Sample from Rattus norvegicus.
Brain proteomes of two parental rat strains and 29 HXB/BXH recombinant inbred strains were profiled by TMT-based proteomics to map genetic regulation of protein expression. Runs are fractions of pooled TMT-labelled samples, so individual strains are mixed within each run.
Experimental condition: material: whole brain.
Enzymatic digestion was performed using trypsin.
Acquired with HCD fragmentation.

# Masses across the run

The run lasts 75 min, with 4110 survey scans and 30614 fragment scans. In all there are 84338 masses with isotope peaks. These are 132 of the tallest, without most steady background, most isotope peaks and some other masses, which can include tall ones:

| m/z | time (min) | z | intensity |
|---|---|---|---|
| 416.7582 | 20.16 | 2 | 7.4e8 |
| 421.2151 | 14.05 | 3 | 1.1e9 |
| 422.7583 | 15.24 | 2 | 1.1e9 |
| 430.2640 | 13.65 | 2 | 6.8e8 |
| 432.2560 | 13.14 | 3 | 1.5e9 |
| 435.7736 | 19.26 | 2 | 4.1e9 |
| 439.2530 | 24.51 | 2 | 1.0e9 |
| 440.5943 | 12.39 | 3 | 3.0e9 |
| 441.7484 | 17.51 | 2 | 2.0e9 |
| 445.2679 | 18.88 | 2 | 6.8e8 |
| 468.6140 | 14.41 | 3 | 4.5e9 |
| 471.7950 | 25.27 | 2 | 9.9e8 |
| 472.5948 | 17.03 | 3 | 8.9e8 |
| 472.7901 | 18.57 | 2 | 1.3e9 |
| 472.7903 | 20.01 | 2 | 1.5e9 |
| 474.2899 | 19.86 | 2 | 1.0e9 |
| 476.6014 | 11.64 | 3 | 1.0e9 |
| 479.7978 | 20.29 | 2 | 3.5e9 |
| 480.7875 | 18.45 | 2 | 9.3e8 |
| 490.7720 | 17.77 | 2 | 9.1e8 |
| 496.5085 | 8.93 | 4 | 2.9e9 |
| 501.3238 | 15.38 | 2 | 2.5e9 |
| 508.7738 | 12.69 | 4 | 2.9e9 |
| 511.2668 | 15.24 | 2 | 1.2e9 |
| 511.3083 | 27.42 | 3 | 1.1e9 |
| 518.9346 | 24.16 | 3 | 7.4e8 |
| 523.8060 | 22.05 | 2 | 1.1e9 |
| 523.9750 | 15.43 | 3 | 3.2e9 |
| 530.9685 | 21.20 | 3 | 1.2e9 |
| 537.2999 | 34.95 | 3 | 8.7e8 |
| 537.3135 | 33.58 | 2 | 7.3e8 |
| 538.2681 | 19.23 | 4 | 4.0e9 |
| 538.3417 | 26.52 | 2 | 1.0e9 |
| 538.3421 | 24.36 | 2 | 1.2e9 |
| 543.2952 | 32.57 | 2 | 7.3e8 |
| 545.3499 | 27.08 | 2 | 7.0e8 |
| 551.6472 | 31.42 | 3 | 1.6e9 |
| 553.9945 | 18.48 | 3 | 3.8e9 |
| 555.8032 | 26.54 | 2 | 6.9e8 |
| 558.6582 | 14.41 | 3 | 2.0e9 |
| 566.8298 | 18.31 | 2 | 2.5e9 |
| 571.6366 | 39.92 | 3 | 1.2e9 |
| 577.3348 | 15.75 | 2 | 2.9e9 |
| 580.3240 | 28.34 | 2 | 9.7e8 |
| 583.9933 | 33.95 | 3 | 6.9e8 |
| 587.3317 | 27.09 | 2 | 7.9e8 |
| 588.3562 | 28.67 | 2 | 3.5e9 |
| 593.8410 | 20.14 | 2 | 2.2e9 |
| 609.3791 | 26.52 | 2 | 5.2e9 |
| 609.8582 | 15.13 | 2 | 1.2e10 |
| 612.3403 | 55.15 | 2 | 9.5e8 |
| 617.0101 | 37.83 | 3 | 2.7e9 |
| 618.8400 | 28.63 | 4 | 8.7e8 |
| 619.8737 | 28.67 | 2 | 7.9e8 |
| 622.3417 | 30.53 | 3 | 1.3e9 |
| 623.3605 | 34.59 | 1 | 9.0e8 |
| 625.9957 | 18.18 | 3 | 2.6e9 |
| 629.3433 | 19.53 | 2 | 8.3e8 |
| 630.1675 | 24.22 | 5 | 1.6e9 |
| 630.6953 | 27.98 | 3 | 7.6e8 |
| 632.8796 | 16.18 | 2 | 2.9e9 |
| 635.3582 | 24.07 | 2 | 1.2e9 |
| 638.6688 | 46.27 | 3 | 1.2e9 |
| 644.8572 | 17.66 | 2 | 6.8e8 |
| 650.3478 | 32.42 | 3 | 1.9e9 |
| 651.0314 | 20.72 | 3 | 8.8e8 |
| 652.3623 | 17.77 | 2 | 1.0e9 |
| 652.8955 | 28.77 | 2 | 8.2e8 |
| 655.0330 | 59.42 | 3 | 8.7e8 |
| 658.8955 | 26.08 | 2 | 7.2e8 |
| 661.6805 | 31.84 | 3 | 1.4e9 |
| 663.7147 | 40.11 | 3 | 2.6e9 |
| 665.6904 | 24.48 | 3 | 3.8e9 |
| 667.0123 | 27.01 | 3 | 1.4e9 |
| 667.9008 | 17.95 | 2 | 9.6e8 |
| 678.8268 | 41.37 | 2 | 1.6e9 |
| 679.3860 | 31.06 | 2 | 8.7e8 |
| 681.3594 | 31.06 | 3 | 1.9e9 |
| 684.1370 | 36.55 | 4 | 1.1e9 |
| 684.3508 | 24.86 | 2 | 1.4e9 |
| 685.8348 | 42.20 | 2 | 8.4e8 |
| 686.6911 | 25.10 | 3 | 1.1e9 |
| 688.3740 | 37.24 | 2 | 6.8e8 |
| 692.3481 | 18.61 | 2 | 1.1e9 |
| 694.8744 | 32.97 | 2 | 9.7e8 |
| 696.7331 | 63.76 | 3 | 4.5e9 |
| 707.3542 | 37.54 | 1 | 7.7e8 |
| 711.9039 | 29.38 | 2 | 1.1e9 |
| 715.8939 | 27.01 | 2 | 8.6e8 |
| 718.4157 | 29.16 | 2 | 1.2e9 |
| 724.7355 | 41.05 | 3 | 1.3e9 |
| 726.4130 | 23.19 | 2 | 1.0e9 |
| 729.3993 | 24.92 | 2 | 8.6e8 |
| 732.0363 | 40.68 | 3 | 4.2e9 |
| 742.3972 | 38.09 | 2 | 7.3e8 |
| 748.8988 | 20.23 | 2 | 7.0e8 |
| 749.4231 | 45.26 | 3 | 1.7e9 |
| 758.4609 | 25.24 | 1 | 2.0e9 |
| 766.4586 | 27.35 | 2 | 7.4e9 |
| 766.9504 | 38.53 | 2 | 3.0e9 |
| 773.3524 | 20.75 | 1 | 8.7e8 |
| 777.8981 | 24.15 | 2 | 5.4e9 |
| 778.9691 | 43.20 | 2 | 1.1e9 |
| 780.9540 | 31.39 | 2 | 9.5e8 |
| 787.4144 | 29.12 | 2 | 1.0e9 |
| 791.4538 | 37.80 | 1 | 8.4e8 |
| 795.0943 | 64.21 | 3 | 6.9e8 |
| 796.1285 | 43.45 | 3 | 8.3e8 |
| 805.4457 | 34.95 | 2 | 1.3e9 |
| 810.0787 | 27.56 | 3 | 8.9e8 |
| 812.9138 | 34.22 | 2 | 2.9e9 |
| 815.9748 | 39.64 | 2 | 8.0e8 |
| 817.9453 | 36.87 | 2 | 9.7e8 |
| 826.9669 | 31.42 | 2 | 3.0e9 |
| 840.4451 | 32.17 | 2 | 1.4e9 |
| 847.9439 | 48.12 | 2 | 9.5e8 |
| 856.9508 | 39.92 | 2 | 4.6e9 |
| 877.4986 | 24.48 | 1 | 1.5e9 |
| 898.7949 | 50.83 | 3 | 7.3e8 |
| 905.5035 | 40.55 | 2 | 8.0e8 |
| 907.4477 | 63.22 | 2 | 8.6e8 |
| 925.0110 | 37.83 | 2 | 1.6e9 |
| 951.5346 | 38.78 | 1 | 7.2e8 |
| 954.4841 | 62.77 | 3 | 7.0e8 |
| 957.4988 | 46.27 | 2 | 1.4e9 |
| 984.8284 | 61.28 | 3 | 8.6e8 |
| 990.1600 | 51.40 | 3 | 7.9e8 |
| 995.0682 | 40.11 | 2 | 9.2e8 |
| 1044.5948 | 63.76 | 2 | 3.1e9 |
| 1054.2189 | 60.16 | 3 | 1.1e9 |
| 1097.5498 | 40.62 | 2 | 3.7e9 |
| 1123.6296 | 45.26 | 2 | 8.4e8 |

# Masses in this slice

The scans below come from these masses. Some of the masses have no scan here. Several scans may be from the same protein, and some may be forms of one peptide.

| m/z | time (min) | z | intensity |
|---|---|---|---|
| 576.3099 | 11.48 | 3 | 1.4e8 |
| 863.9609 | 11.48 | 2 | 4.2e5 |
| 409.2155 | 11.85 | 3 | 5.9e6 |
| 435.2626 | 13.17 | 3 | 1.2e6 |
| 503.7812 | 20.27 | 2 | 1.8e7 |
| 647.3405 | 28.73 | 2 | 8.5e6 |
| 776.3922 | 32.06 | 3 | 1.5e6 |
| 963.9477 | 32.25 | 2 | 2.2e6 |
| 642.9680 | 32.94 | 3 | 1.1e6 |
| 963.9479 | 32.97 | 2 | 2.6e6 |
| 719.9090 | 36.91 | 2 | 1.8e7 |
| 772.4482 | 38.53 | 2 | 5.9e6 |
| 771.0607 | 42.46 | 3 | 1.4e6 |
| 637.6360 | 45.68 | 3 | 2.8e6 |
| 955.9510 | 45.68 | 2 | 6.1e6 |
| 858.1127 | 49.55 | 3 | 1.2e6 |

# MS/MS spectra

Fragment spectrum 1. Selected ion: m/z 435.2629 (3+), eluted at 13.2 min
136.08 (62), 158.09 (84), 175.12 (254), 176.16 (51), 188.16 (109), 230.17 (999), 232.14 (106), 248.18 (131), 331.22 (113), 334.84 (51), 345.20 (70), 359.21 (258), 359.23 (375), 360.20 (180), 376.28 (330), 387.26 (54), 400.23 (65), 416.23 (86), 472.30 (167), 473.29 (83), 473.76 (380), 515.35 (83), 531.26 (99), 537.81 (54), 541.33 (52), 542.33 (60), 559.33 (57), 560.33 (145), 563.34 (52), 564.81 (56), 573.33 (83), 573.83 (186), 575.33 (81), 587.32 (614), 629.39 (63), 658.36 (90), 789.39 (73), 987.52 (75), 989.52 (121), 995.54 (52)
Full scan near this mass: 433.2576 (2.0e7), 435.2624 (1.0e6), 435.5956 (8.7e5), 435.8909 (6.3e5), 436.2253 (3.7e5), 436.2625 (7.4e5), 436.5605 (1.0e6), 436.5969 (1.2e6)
Top candidate: [TMT6plex]-ELDANRK[TMT6plex]
Match probability: 95%
Other possibilities: none
Interpreted peaks:
136.08 62 unassigned
158.09 84 unassigned
175.12 254 unassigned
176.16 51 unassigned
188.16 109 unassigned
230.17 999 whole tag
232.14 106 unassigned
248.18 131 unassigned
331.22 113 a1
334.84 51 unassigned
345.20 70 unassigned
359.21 258 b1
359.23 375 y4 2+
360.20 180 unassigned
376.28 330 y1
387.26 54 unassigned
400.23 65 unassigned
416.23 86 unassigned
472.30 167 b2
473.29 83 y6 2+
473.76 380 unassigned
515.35 83 y2-NH3
531.26 99 unassigned
537.81 54 unassigned
541.33 52 unassigned
542.33 60 unassigned
559.33 57 a3
560.33 145 unassigned
563.34 52 unassigned
564.81 56 unassigned
573.33 83 unassigned
573.83 186 unassigned
575.33 81 unassigned
587.32 614 b3
629.39 63 y3-NH3
658.36 90 b4
789.39 73 unassigned
987.52 75 unassigned
989.52 121 unassigned
995.54 52 unassigned

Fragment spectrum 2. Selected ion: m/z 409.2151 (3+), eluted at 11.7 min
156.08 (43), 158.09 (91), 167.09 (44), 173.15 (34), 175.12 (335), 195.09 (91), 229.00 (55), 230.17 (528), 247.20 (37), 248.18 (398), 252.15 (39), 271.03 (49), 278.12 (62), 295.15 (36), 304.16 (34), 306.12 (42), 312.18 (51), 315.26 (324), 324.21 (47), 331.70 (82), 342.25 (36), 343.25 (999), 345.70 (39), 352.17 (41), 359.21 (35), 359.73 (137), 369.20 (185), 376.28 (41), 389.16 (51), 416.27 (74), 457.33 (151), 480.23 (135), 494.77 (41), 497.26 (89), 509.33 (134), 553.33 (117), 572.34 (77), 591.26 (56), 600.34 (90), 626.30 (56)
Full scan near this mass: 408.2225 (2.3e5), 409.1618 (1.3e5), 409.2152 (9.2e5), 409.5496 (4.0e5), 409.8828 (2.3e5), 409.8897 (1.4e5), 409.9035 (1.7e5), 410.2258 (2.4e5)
Top candidate: [TMT6plex]-LPC[Carbamidomethyl]EQGHR
Match probability: 99%
Other possibilities: none
Interpreted peaks:
156.08 43 unassigned
158.09 91 y1-NH3
167.09 44 int. GH-CO
173.15 34 unassigned
175.12 335 y1
195.09 91 int. GH
229.00 55 unassigned
230.17 528 whole tag
247.20 37 unassigned
248.18 398 unassigned
252.15 39 unassigned
271.03 49 unassigned
278.12 62 unassigned
295.15 36 y2-NH3
304.16 34 unassigned
306.12 42 unassigned
312.18 51 y2
315.26 324 a1
324.21 47 unassigned
331.70 82 unassigned
342.25 36 unassigned
343.25 999 b1
345.70 39 unassigned
352.17 41 y3-NH3
359.21 35 unassigned
359.73 137 unassigned
369.20 185 y3
376.28 41 unassigned
389.16 51 unassigned
416.27 74 unassigned
457.33 151 unassigned
480.23 135 y4-NH3
494.77 41 unassigned
497.26 89 y4
509.33 134 unassigned
553.33 117 unassigned
572.34 77 a3
591.26 56 unassigned
600.34 90 b3
626.30 56 y5

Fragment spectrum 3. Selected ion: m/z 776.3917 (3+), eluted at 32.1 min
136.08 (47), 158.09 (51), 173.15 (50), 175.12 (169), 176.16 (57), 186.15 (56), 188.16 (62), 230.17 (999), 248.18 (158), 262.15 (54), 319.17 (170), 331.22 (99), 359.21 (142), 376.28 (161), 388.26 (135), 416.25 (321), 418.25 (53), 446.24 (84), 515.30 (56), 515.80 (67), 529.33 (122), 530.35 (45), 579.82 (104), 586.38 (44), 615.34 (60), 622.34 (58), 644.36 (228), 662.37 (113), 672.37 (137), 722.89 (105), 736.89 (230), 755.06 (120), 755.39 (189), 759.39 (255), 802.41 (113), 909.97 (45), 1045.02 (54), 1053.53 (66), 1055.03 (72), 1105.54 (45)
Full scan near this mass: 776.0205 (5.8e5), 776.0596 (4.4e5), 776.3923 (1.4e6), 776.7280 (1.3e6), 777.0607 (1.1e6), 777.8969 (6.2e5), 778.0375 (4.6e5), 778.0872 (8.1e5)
Top candidate: [TMT6plex]-ESPK[TMT6plex]EEANEMLTTM[Oxidation]SR
Match probability: 65%
Other possibilities: [TMT6plex]-ESPK[TMT6plex]EEANEM[Oxidation]LTTMSR, probability 35%
The doubt is over which residue is modified.
Interpreted peaks under the best match:
136.08 47 unassigned
158.09 51 y1-NH3
173.15 50 unassigned
175.12 169 y1
176.16 57 unassigned
186.15 56 unassigned
188.16 62 unassigned
230.17 999 whole tag
248.18 158 unassigned
262.15 54 y2
319.17 170 unassigned
331.22 99 a1
359.21 142 b1
376.28 161 unassigned
388.26 135 unassigned
416.25 321 unassigned
418.25 53 a2
446.24 84 b2
515.30 56 b5 2+
515.80 67 b5 2+ M+1
529.33 122 unassigned
530.35 45 unassigned
579.82 104 b6 2+
586.38 44 unassigned
615.34 60 b7 2+
622.34 58 unassigned
644.36 228 unassigned
662.37 113 unassigned
672.37 137 b8 2+
722.89 105 unassigned
736.89 230 b9 2+
755.06 120 precursor-CH4SO 3+
755.39 189 precursor-CH4SO 3+ M+1
759.39 255 unassigned
802.41 113 b10 2+
909.97 45 unassigned
1045.02 54 unassigned
1053.53 66 unassigned
1055.03 72 unassigned
1105.54 45 y10-CH4SO

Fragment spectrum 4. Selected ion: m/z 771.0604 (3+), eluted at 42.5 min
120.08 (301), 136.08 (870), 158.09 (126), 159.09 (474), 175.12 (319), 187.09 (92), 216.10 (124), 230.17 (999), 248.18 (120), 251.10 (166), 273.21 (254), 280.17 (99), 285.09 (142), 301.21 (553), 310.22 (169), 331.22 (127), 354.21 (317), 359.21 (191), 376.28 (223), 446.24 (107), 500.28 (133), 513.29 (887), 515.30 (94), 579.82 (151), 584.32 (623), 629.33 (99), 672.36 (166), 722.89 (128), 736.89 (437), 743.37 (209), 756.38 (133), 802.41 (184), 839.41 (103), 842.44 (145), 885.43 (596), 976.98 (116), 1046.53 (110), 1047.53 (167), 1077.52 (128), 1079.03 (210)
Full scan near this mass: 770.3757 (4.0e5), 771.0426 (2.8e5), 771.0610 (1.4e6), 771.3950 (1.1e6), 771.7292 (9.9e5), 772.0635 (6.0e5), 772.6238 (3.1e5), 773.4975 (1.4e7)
Top candidate: [TMT6plex]-ESPK[TMT6plex]EEANEMLTTMSR
Match probability: 99%
Other possibilities: none
Interpreted peaks:
120.08 301 unassigned
136.08 870 unassigned
158.09 126 y1-NH3
159.09 474 unassigned
175.12 319 y1
187.09 92 unassigned
216.10 124 unassigned
230.17 999 whole tag
248.18 120 unassigned
251.10 166 unassigned
273.21 254 unassigned
280.17 99 unassigned
285.09 142 unassigned
301.21 553 unassigned
310.22 169 unassigned
331.22 127 a1
354.21 317 unassigned
359.21 191 b1
376.28 223 unassigned
446.24 107 b2
500.28 133 unassigned
513.29 887 unassigned
515.30 94 b5 2+
579.82 151 b6 2+
584.32 623 unassigned
629.33 99 unassigned
672.36 166 b8 2+
722.89 128 unassigned
736.89 437 b9 2+
743.37 209 unassigned
756.38 133 unassigned
802.41 184 b10 2+
839.41 103 y7
842.44 145 unassigned
885.43 596 unassigned
976.98 116 y15 2+
1046.53 110 unassigned
1047.53 167 unassigned
1077.52 128 unassigned
1079.03 210 unassigned

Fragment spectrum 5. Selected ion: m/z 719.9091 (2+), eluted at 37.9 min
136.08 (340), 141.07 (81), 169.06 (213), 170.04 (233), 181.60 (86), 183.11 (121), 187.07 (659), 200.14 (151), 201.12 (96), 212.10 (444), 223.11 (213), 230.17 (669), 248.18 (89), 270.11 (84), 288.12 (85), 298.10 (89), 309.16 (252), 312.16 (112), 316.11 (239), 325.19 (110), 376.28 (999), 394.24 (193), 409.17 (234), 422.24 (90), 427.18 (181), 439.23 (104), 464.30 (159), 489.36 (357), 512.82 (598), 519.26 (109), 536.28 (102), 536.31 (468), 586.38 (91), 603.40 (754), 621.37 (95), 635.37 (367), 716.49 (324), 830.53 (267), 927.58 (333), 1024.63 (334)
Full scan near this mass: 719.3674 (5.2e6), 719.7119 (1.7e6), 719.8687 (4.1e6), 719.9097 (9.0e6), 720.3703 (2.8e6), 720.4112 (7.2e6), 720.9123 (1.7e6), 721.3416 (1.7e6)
Top candidate: [Acetyl]-SGEVPPNINIK[TMT6plex]
Match probability: 99%
Other possibilities: none
Interpreted peaks:
136.08 340 unassigned
141.07 81 unassigned
169.06 213 b2-H2O
170.04 233 unassigned
181.60 86 unassigned
183.11 121 unassigned
187.07 659 b2
200.14 151 unassigned
201.12 96 unassigned
212.10 444 int. PN
223.11 213 unassigned
230.17 669 whole tag
248.18 89 unassigned
270.11 84 unassigned
288.12 85 a3
298.10 89 b3-H2O
309.16 252 int. PPN
312.16 112 unassigned
316.11 239 b3
325.19 110 int. PNI
376.28 999 y1
394.24 193 unassigned
409.17 234 unassigned
422.24 90 int. PPNI
427.18 181 unassigned
439.23 104 int. PNIN
464.30 159 y6 2+
489.36 357 y2
512.82 598 y7 2+
519.26 109 unassigned
536.28 102 int. PPNIN
536.31 468 unassigned
586.38 91 y3-NH3
603.40 754 y3
621.37 95 unassigned
635.37 367 unassigned
716.49 324 y4
830.53 267 y5
927.58 333 y6
1024.63 334 y7

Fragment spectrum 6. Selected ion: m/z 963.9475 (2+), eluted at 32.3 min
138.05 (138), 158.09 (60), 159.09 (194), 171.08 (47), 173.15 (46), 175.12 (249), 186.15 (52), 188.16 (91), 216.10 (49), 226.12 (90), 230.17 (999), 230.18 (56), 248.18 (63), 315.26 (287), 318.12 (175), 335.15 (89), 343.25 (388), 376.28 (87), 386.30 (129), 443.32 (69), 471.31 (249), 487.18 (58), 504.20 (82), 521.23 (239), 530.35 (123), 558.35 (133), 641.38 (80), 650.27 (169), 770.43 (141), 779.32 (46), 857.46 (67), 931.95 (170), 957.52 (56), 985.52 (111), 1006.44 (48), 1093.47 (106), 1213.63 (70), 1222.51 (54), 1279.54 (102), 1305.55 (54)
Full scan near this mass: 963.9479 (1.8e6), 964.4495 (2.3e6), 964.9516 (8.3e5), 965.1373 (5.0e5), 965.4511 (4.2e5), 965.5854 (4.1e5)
Top candidate: [TMT6plex]-LQSM[Oxidation]ESQVEEWC[Carbamidomethyl]R
Match probability: 99%
Other possibilities: none
Interpreted peaks:
138.05 138 unassigned
158.09 60 y1-NH3
159.09 194 Imm-W
171.08 47 unassigned
173.15 46 unassigned
175.12 249 y1
186.15 52 unassigned
188.16 91 unassigned
216.10 49 int. QS
226.12 90 unassigned
230.17 999 whole tag
230.18 56 unassigned
248.18 63 unassigned
315.26 287 a1
318.12 175 y2-NH3
335.15 89 y2
343.25 388 b1
376.28 87 unassigned
386.30 129 unassigned
443.32 69 a2
471.31 249 b2
487.18 58 unassigned
504.20 82 y3-NH3
521.23 239 y3
530.35 123 a3
558.35 133 b3
641.38 80 b4-CH4SO
650.27 169 y4
770.43 141 b5-CH4SO
779.32 46 y5
857.46 67 b6-CH4SO
931.95 170 precursor-CH4SO 2+
957.52 56 unassigned
985.52 111 b7-CH4SO
1006.44 48 y7
1093.47 106 y8
1213.63 70 b9-CH4SO
1222.51 54 y9
1279.54 102 unassigned
1305.55 54 y10-CH4SO

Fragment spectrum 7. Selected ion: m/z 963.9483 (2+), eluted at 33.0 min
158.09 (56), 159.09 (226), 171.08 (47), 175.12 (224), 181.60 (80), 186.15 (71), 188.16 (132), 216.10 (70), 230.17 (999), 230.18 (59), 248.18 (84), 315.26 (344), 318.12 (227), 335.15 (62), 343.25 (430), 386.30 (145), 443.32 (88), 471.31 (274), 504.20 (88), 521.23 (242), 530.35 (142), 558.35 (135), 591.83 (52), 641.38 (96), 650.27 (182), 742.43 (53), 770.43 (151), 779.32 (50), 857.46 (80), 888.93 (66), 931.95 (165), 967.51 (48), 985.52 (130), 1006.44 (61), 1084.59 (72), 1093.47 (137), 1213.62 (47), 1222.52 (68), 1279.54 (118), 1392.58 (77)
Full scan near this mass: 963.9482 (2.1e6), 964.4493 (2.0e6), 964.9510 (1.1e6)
The same precursor as scan 6. The peaks in common include that scan's y1, y2, y3, y4, y5, y7, y8 and y9.
Top candidate: [TMT6plex]-LQSM[Oxidation]ESQVEEWC[Carbamidomethyl]R
Match probability: 99%
Other possibilities: none
Interpreted peaks:
158.09 56 y1-NH3
159.09 226 Imm-W
171.08 47 unassigned
175.12 224 y1
181.60 80 unassigned
186.15 71 unassigned
188.16 132 unassigned
216.10 70 int. QS
230.17 999 whole tag
230.18 59 unassigned
248.18 84 unassigned
315.26 344 a1
318.12 227 y2-NH3
335.15 62 y2
343.25 430 b1
386.30 145 unassigned
443.32 88 a2
471.31 274 b2
504.20 88 y3-NH3
521.23 242 y3
530.35 142 a3
558.35 135 b3
591.83 52 unassigned
641.38 96 b4-CH4SO
650.27 182 y4
742.43 53 unassigned
770.43 151 b5-CH4SO
779.32 50 y5
857.46 80 b6-CH4SO
888.93 66 unassigned
931.95 165 precursor-CH4SO 2+
967.51 48 unassigned
985.52 130 b7-CH4SO
1006.44 61 y7
1084.59 72 b8-CH4SO
1093.47 137 y8
1213.62 47 b9-CH4SO
1222.52 68 y9
1279.54 118 unassigned
1392.58 77 y11-CH4SO

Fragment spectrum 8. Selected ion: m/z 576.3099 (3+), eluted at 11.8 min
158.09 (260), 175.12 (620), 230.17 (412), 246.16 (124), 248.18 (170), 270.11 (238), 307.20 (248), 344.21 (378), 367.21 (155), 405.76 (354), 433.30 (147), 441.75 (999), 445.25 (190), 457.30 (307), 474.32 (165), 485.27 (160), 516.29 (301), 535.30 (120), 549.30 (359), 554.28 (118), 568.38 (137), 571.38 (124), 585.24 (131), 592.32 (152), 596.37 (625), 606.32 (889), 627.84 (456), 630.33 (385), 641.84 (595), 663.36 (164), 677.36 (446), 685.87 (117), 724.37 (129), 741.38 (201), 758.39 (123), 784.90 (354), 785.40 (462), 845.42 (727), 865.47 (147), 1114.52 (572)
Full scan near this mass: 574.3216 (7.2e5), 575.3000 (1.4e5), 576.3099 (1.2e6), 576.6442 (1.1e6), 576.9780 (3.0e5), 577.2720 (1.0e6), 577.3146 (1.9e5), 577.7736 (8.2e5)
Top candidate: [TMT6plex]-NLRPGDSQNAAQAR
Match probability: 99%
Other possibilities: none
Interpreted peaks:
158.09 260 y1-NH3
175.12 620 y1
230.17 412 whole tag
246.16 124 y2
248.18 170 unassigned
270.11 238 int. PGD
307.20 248 b3 2+
344.21 378 b1
367.21 155 unassigned
405.76 354 unassigned
433.30 147 unassigned
441.75 999 b6 2+
445.25 190 y4
457.30 307 b2
474.32 165 unassigned
485.27 160 b7 2+
516.29 301 y5
535.30 120 unassigned
549.30 359 b8 2+
554.28 118 unassigned
568.38 137 unassigned
571.38 124 unassigned
585.24 131 unassigned
592.32 152 unassigned
596.37 625 b3-NH3
606.32 889 b9 2+
627.84 456 unassigned
630.33 385 y6
641.84 595 b10 2+
663.36 164 unassigned
677.36 446 b11 2+
685.87 117 unassigned
724.37 129 unassigned
741.38 201 b12 2+
758.39 123 y7
784.90 354 unassigned
785.40 462 unassigned
845.42 727 y8
865.47 147 b6-NH3
1114.52 572 y11

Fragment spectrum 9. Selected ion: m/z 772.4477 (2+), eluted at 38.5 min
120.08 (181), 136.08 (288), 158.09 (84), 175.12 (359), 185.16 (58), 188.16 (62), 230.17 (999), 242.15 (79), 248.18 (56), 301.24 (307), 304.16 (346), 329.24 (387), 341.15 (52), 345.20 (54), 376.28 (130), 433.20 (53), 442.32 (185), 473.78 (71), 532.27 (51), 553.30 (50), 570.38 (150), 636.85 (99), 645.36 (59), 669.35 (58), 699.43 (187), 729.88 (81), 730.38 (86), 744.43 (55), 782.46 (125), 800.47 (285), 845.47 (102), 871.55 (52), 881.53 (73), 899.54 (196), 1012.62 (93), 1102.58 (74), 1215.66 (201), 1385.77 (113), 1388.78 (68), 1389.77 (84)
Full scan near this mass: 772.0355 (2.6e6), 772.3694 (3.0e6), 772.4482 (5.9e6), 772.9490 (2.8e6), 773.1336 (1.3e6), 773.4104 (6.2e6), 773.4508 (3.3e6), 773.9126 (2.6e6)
Top candidate: [TMT6plex]-VLQETVLVEER
Match probability: 99%
Other possibilities: none
Interpreted peaks:
120.08 181 unassigned
136.08 288 unassigned
158.09 84 y1-NH3
175.12 359 y1
185.16 58 unassigned
188.16 62 unassigned
230.17 999 whole tag
242.15 79 int. LQ
248.18 56 unassigned
301.24 307 a1
304.16 346 y2
329.24 387 b1
341.15 52 unassigned
345.20 54 unassigned
376.28 130 unassigned
433.20 53 y3
442.32 185 b2
473.78 71 unassigned
532.27 51 y4
553.30 50 unassigned
570.38 150 b3
636.85 99 unassigned
645.36 59 y5
669.35 58 unassigned
699.43 187 b4
729.88 81 unassigned
730.38 86 unassigned
744.43 55 y6
782.46 125 b5-H2O
800.47 285 b5
845.47 102 y7
871.55 52 a6
881.53 73 b6-H2O
899.54 196 b6
1012.62 93 b7
1102.58 74 y9
1215.66 201 y10
1385.77 113 unassigned
1388.78 68 unassigned
1389.77 84 unassigned

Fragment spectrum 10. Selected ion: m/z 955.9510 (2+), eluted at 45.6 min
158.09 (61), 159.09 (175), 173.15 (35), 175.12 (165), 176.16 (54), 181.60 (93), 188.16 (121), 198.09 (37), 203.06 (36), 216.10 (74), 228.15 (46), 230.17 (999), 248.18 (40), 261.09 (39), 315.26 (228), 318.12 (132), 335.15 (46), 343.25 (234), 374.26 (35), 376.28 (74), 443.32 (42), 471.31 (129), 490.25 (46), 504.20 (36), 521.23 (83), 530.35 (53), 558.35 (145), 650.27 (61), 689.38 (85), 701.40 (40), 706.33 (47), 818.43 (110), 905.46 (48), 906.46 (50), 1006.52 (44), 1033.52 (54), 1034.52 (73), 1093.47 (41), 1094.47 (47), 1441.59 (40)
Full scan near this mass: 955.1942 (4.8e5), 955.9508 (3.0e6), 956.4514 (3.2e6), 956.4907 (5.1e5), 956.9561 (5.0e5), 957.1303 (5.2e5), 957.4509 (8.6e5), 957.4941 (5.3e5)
Relative to scan 6, the neutral mass is about 15.99 Da lighter. The peaks in common include that scan's b1, b2, b3, y1, y2, y3, y4 and y8.
Top candidate: [TMT6plex]-LQSMESQVEEWC[Carbamidomethyl]R
Match probability: 99%
Other possibilities: none
Interpreted peaks:
158.09 61 y1-NH3
159.09 175 Imm-W
173.15 35 unassigned
175.12 165 y1
176.16 54 unassigned
181.60 93 unassigned
188.16 121 unassigned
198.09 37 int. QS-H2O
203.06 36 unassigned
216.10 74 int. QS
228.15 46 unassigned
230.17 999 whole tag
248.18 40 unassigned
261.09 39 int. ME
315.26 228 a1
318.12 132 y2-NH3
335.15 46 y2
343.25 234 b1
374.26 35 unassigned
376.28 74 unassigned
443.32 42 a2
471.31 129 b2
490.25 46 unassigned
504.20 36 y3-NH3
521.23 83 y3
530.35 53 a3
558.35 145 b3
650.27 61 y4
689.38 85 b4
701.40 40 unassigned
706.33 47 unassigned
818.43 110 b5
905.46 48 b6
906.46 50 b6 M+1
1006.52 44 unassigned
1033.52 54 b7
1034.52 73 unassigned
1093.47 41 y8
1094.47 47 y8 M+1
1441.59 40 unassigned

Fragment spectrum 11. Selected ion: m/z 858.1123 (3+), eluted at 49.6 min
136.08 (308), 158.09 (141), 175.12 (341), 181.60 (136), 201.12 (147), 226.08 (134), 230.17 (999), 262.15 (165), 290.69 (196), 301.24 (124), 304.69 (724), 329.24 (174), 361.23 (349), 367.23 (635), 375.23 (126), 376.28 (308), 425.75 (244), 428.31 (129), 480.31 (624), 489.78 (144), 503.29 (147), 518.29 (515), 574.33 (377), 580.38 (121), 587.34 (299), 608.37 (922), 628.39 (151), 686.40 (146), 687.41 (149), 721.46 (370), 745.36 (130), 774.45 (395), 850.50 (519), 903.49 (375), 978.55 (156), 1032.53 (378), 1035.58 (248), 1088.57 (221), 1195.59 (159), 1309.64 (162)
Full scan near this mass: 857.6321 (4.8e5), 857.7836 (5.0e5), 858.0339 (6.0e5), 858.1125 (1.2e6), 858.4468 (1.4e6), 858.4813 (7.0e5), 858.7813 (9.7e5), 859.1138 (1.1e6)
Top candidate: [TMT6plex]-HLQLEQGVENYEESIAQLSR
Match probability: 99%
Other possibilities: none
Interpreted peaks:
136.08 308 Imm-Y
158.09 141 y1-NH3
175.12 341 y1
181.60 136 unassigned
201.12 147 int. SI
226.08 134 unassigned
230.17 999 whole tag
262.15 165 y2
290.69 196 unassigned
301.24 124 unassigned
304.69 724 b3 2+
329.24 174 unassigned
361.23 349 b4 2+
367.23 635 b1
375.23 126 y3
376.28 308 unassigned
425.75 244 b5 2+
428.31 129 unassigned
480.31 624 b2
489.78 144 b6 2+
503.29 147 y4
518.29 515 b7 2+
574.33 377 y5
580.38 121 a3
587.34 299 unassigned
608.37 922 b3
628.39 151 unassigned
686.40 146 unassigned
687.41 149 y6
721.46 370 b4
745.36 130 unassigned
774.45 395 y7
850.50 519 b5
903.49 375 y8
978.55 156 b6
1032.53 378 y9
1035.58 248 b7
1088.57 221 unassigned
1195.59 159 y10
1309.64 162 y11

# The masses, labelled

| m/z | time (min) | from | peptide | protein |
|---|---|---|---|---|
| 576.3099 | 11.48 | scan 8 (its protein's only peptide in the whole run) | [TMT6plex]-NLRPGDSQNAAQAR | Irgq (rests on one peptide) |
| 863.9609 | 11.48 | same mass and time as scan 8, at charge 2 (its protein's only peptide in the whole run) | [TMT6plex]-NLRPGDSQNAAQAR | Irgq (rests on one peptide) |
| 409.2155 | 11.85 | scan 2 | [TMT6plex]-LPC[Carbamidomethyl]EQGHR | Syne1 |
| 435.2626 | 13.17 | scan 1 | [TMT6plex]-ELDANRK[TMT6plex] | Sptbn4 |
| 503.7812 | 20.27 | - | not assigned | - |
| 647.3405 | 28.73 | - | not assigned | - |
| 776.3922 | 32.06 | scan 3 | [TMT6plex]-ESPK[TMT6plex]EEANEMLTTM[Oxidation]SR (site uncertain) | Syne1 |
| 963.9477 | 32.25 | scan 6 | [TMT6plex]-LQSM[Oxidation]ESQVEEWC[Carbamidomethyl]R | Sptbn4 |
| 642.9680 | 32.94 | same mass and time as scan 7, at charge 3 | [TMT6plex]-LQSM[Oxidation]ESQVEEWC[Carbamidomethyl]R | Sptbn4 |
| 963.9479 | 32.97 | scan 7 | [TMT6plex]-LQSM[Oxidation]ESQVEEWC[Carbamidomethyl]R | Sptbn4 |
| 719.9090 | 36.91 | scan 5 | [Acetyl]-SGEVPPNINIK[TMT6plex] | Sfxn1 |
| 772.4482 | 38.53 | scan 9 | [TMT6plex]-VLQETVLVEER | Type II brain 4.1 minor isoform (Q9JMB2) |
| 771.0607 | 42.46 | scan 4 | [TMT6plex]-ESPK[TMT6plex]EEANEMLTTMSR | Syne1 |
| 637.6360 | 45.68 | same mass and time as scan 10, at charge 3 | [TMT6plex]-LQSMESQVEEWC[Carbamidomethyl]R | Sptbn4 |
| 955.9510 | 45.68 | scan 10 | [TMT6plex]-LQSMESQVEEWC[Carbamidomethyl]R | Sptbn4 |
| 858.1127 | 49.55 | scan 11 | [TMT6plex]-HLQLEQGVENYEESIAQLSR | Sptbn4 |

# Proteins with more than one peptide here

- Scans 1, 6, 7, 10 and 11: 3 peptides of Spectrin, beta, non-erythrocytic 4 (Sptbn4, A0A0G2K677). These scans cover residues 1496-1508, 1707-1726 and 2475-2481 of its 2609 residues.
- Scans 2, 3 and 4: 2 peptides of Spectrin repeat containing nuclear envelope protein 1 (Syne1, A0ABK0LEP2). These scans cover residues 75-82 and 766-781 of its 8820 residues.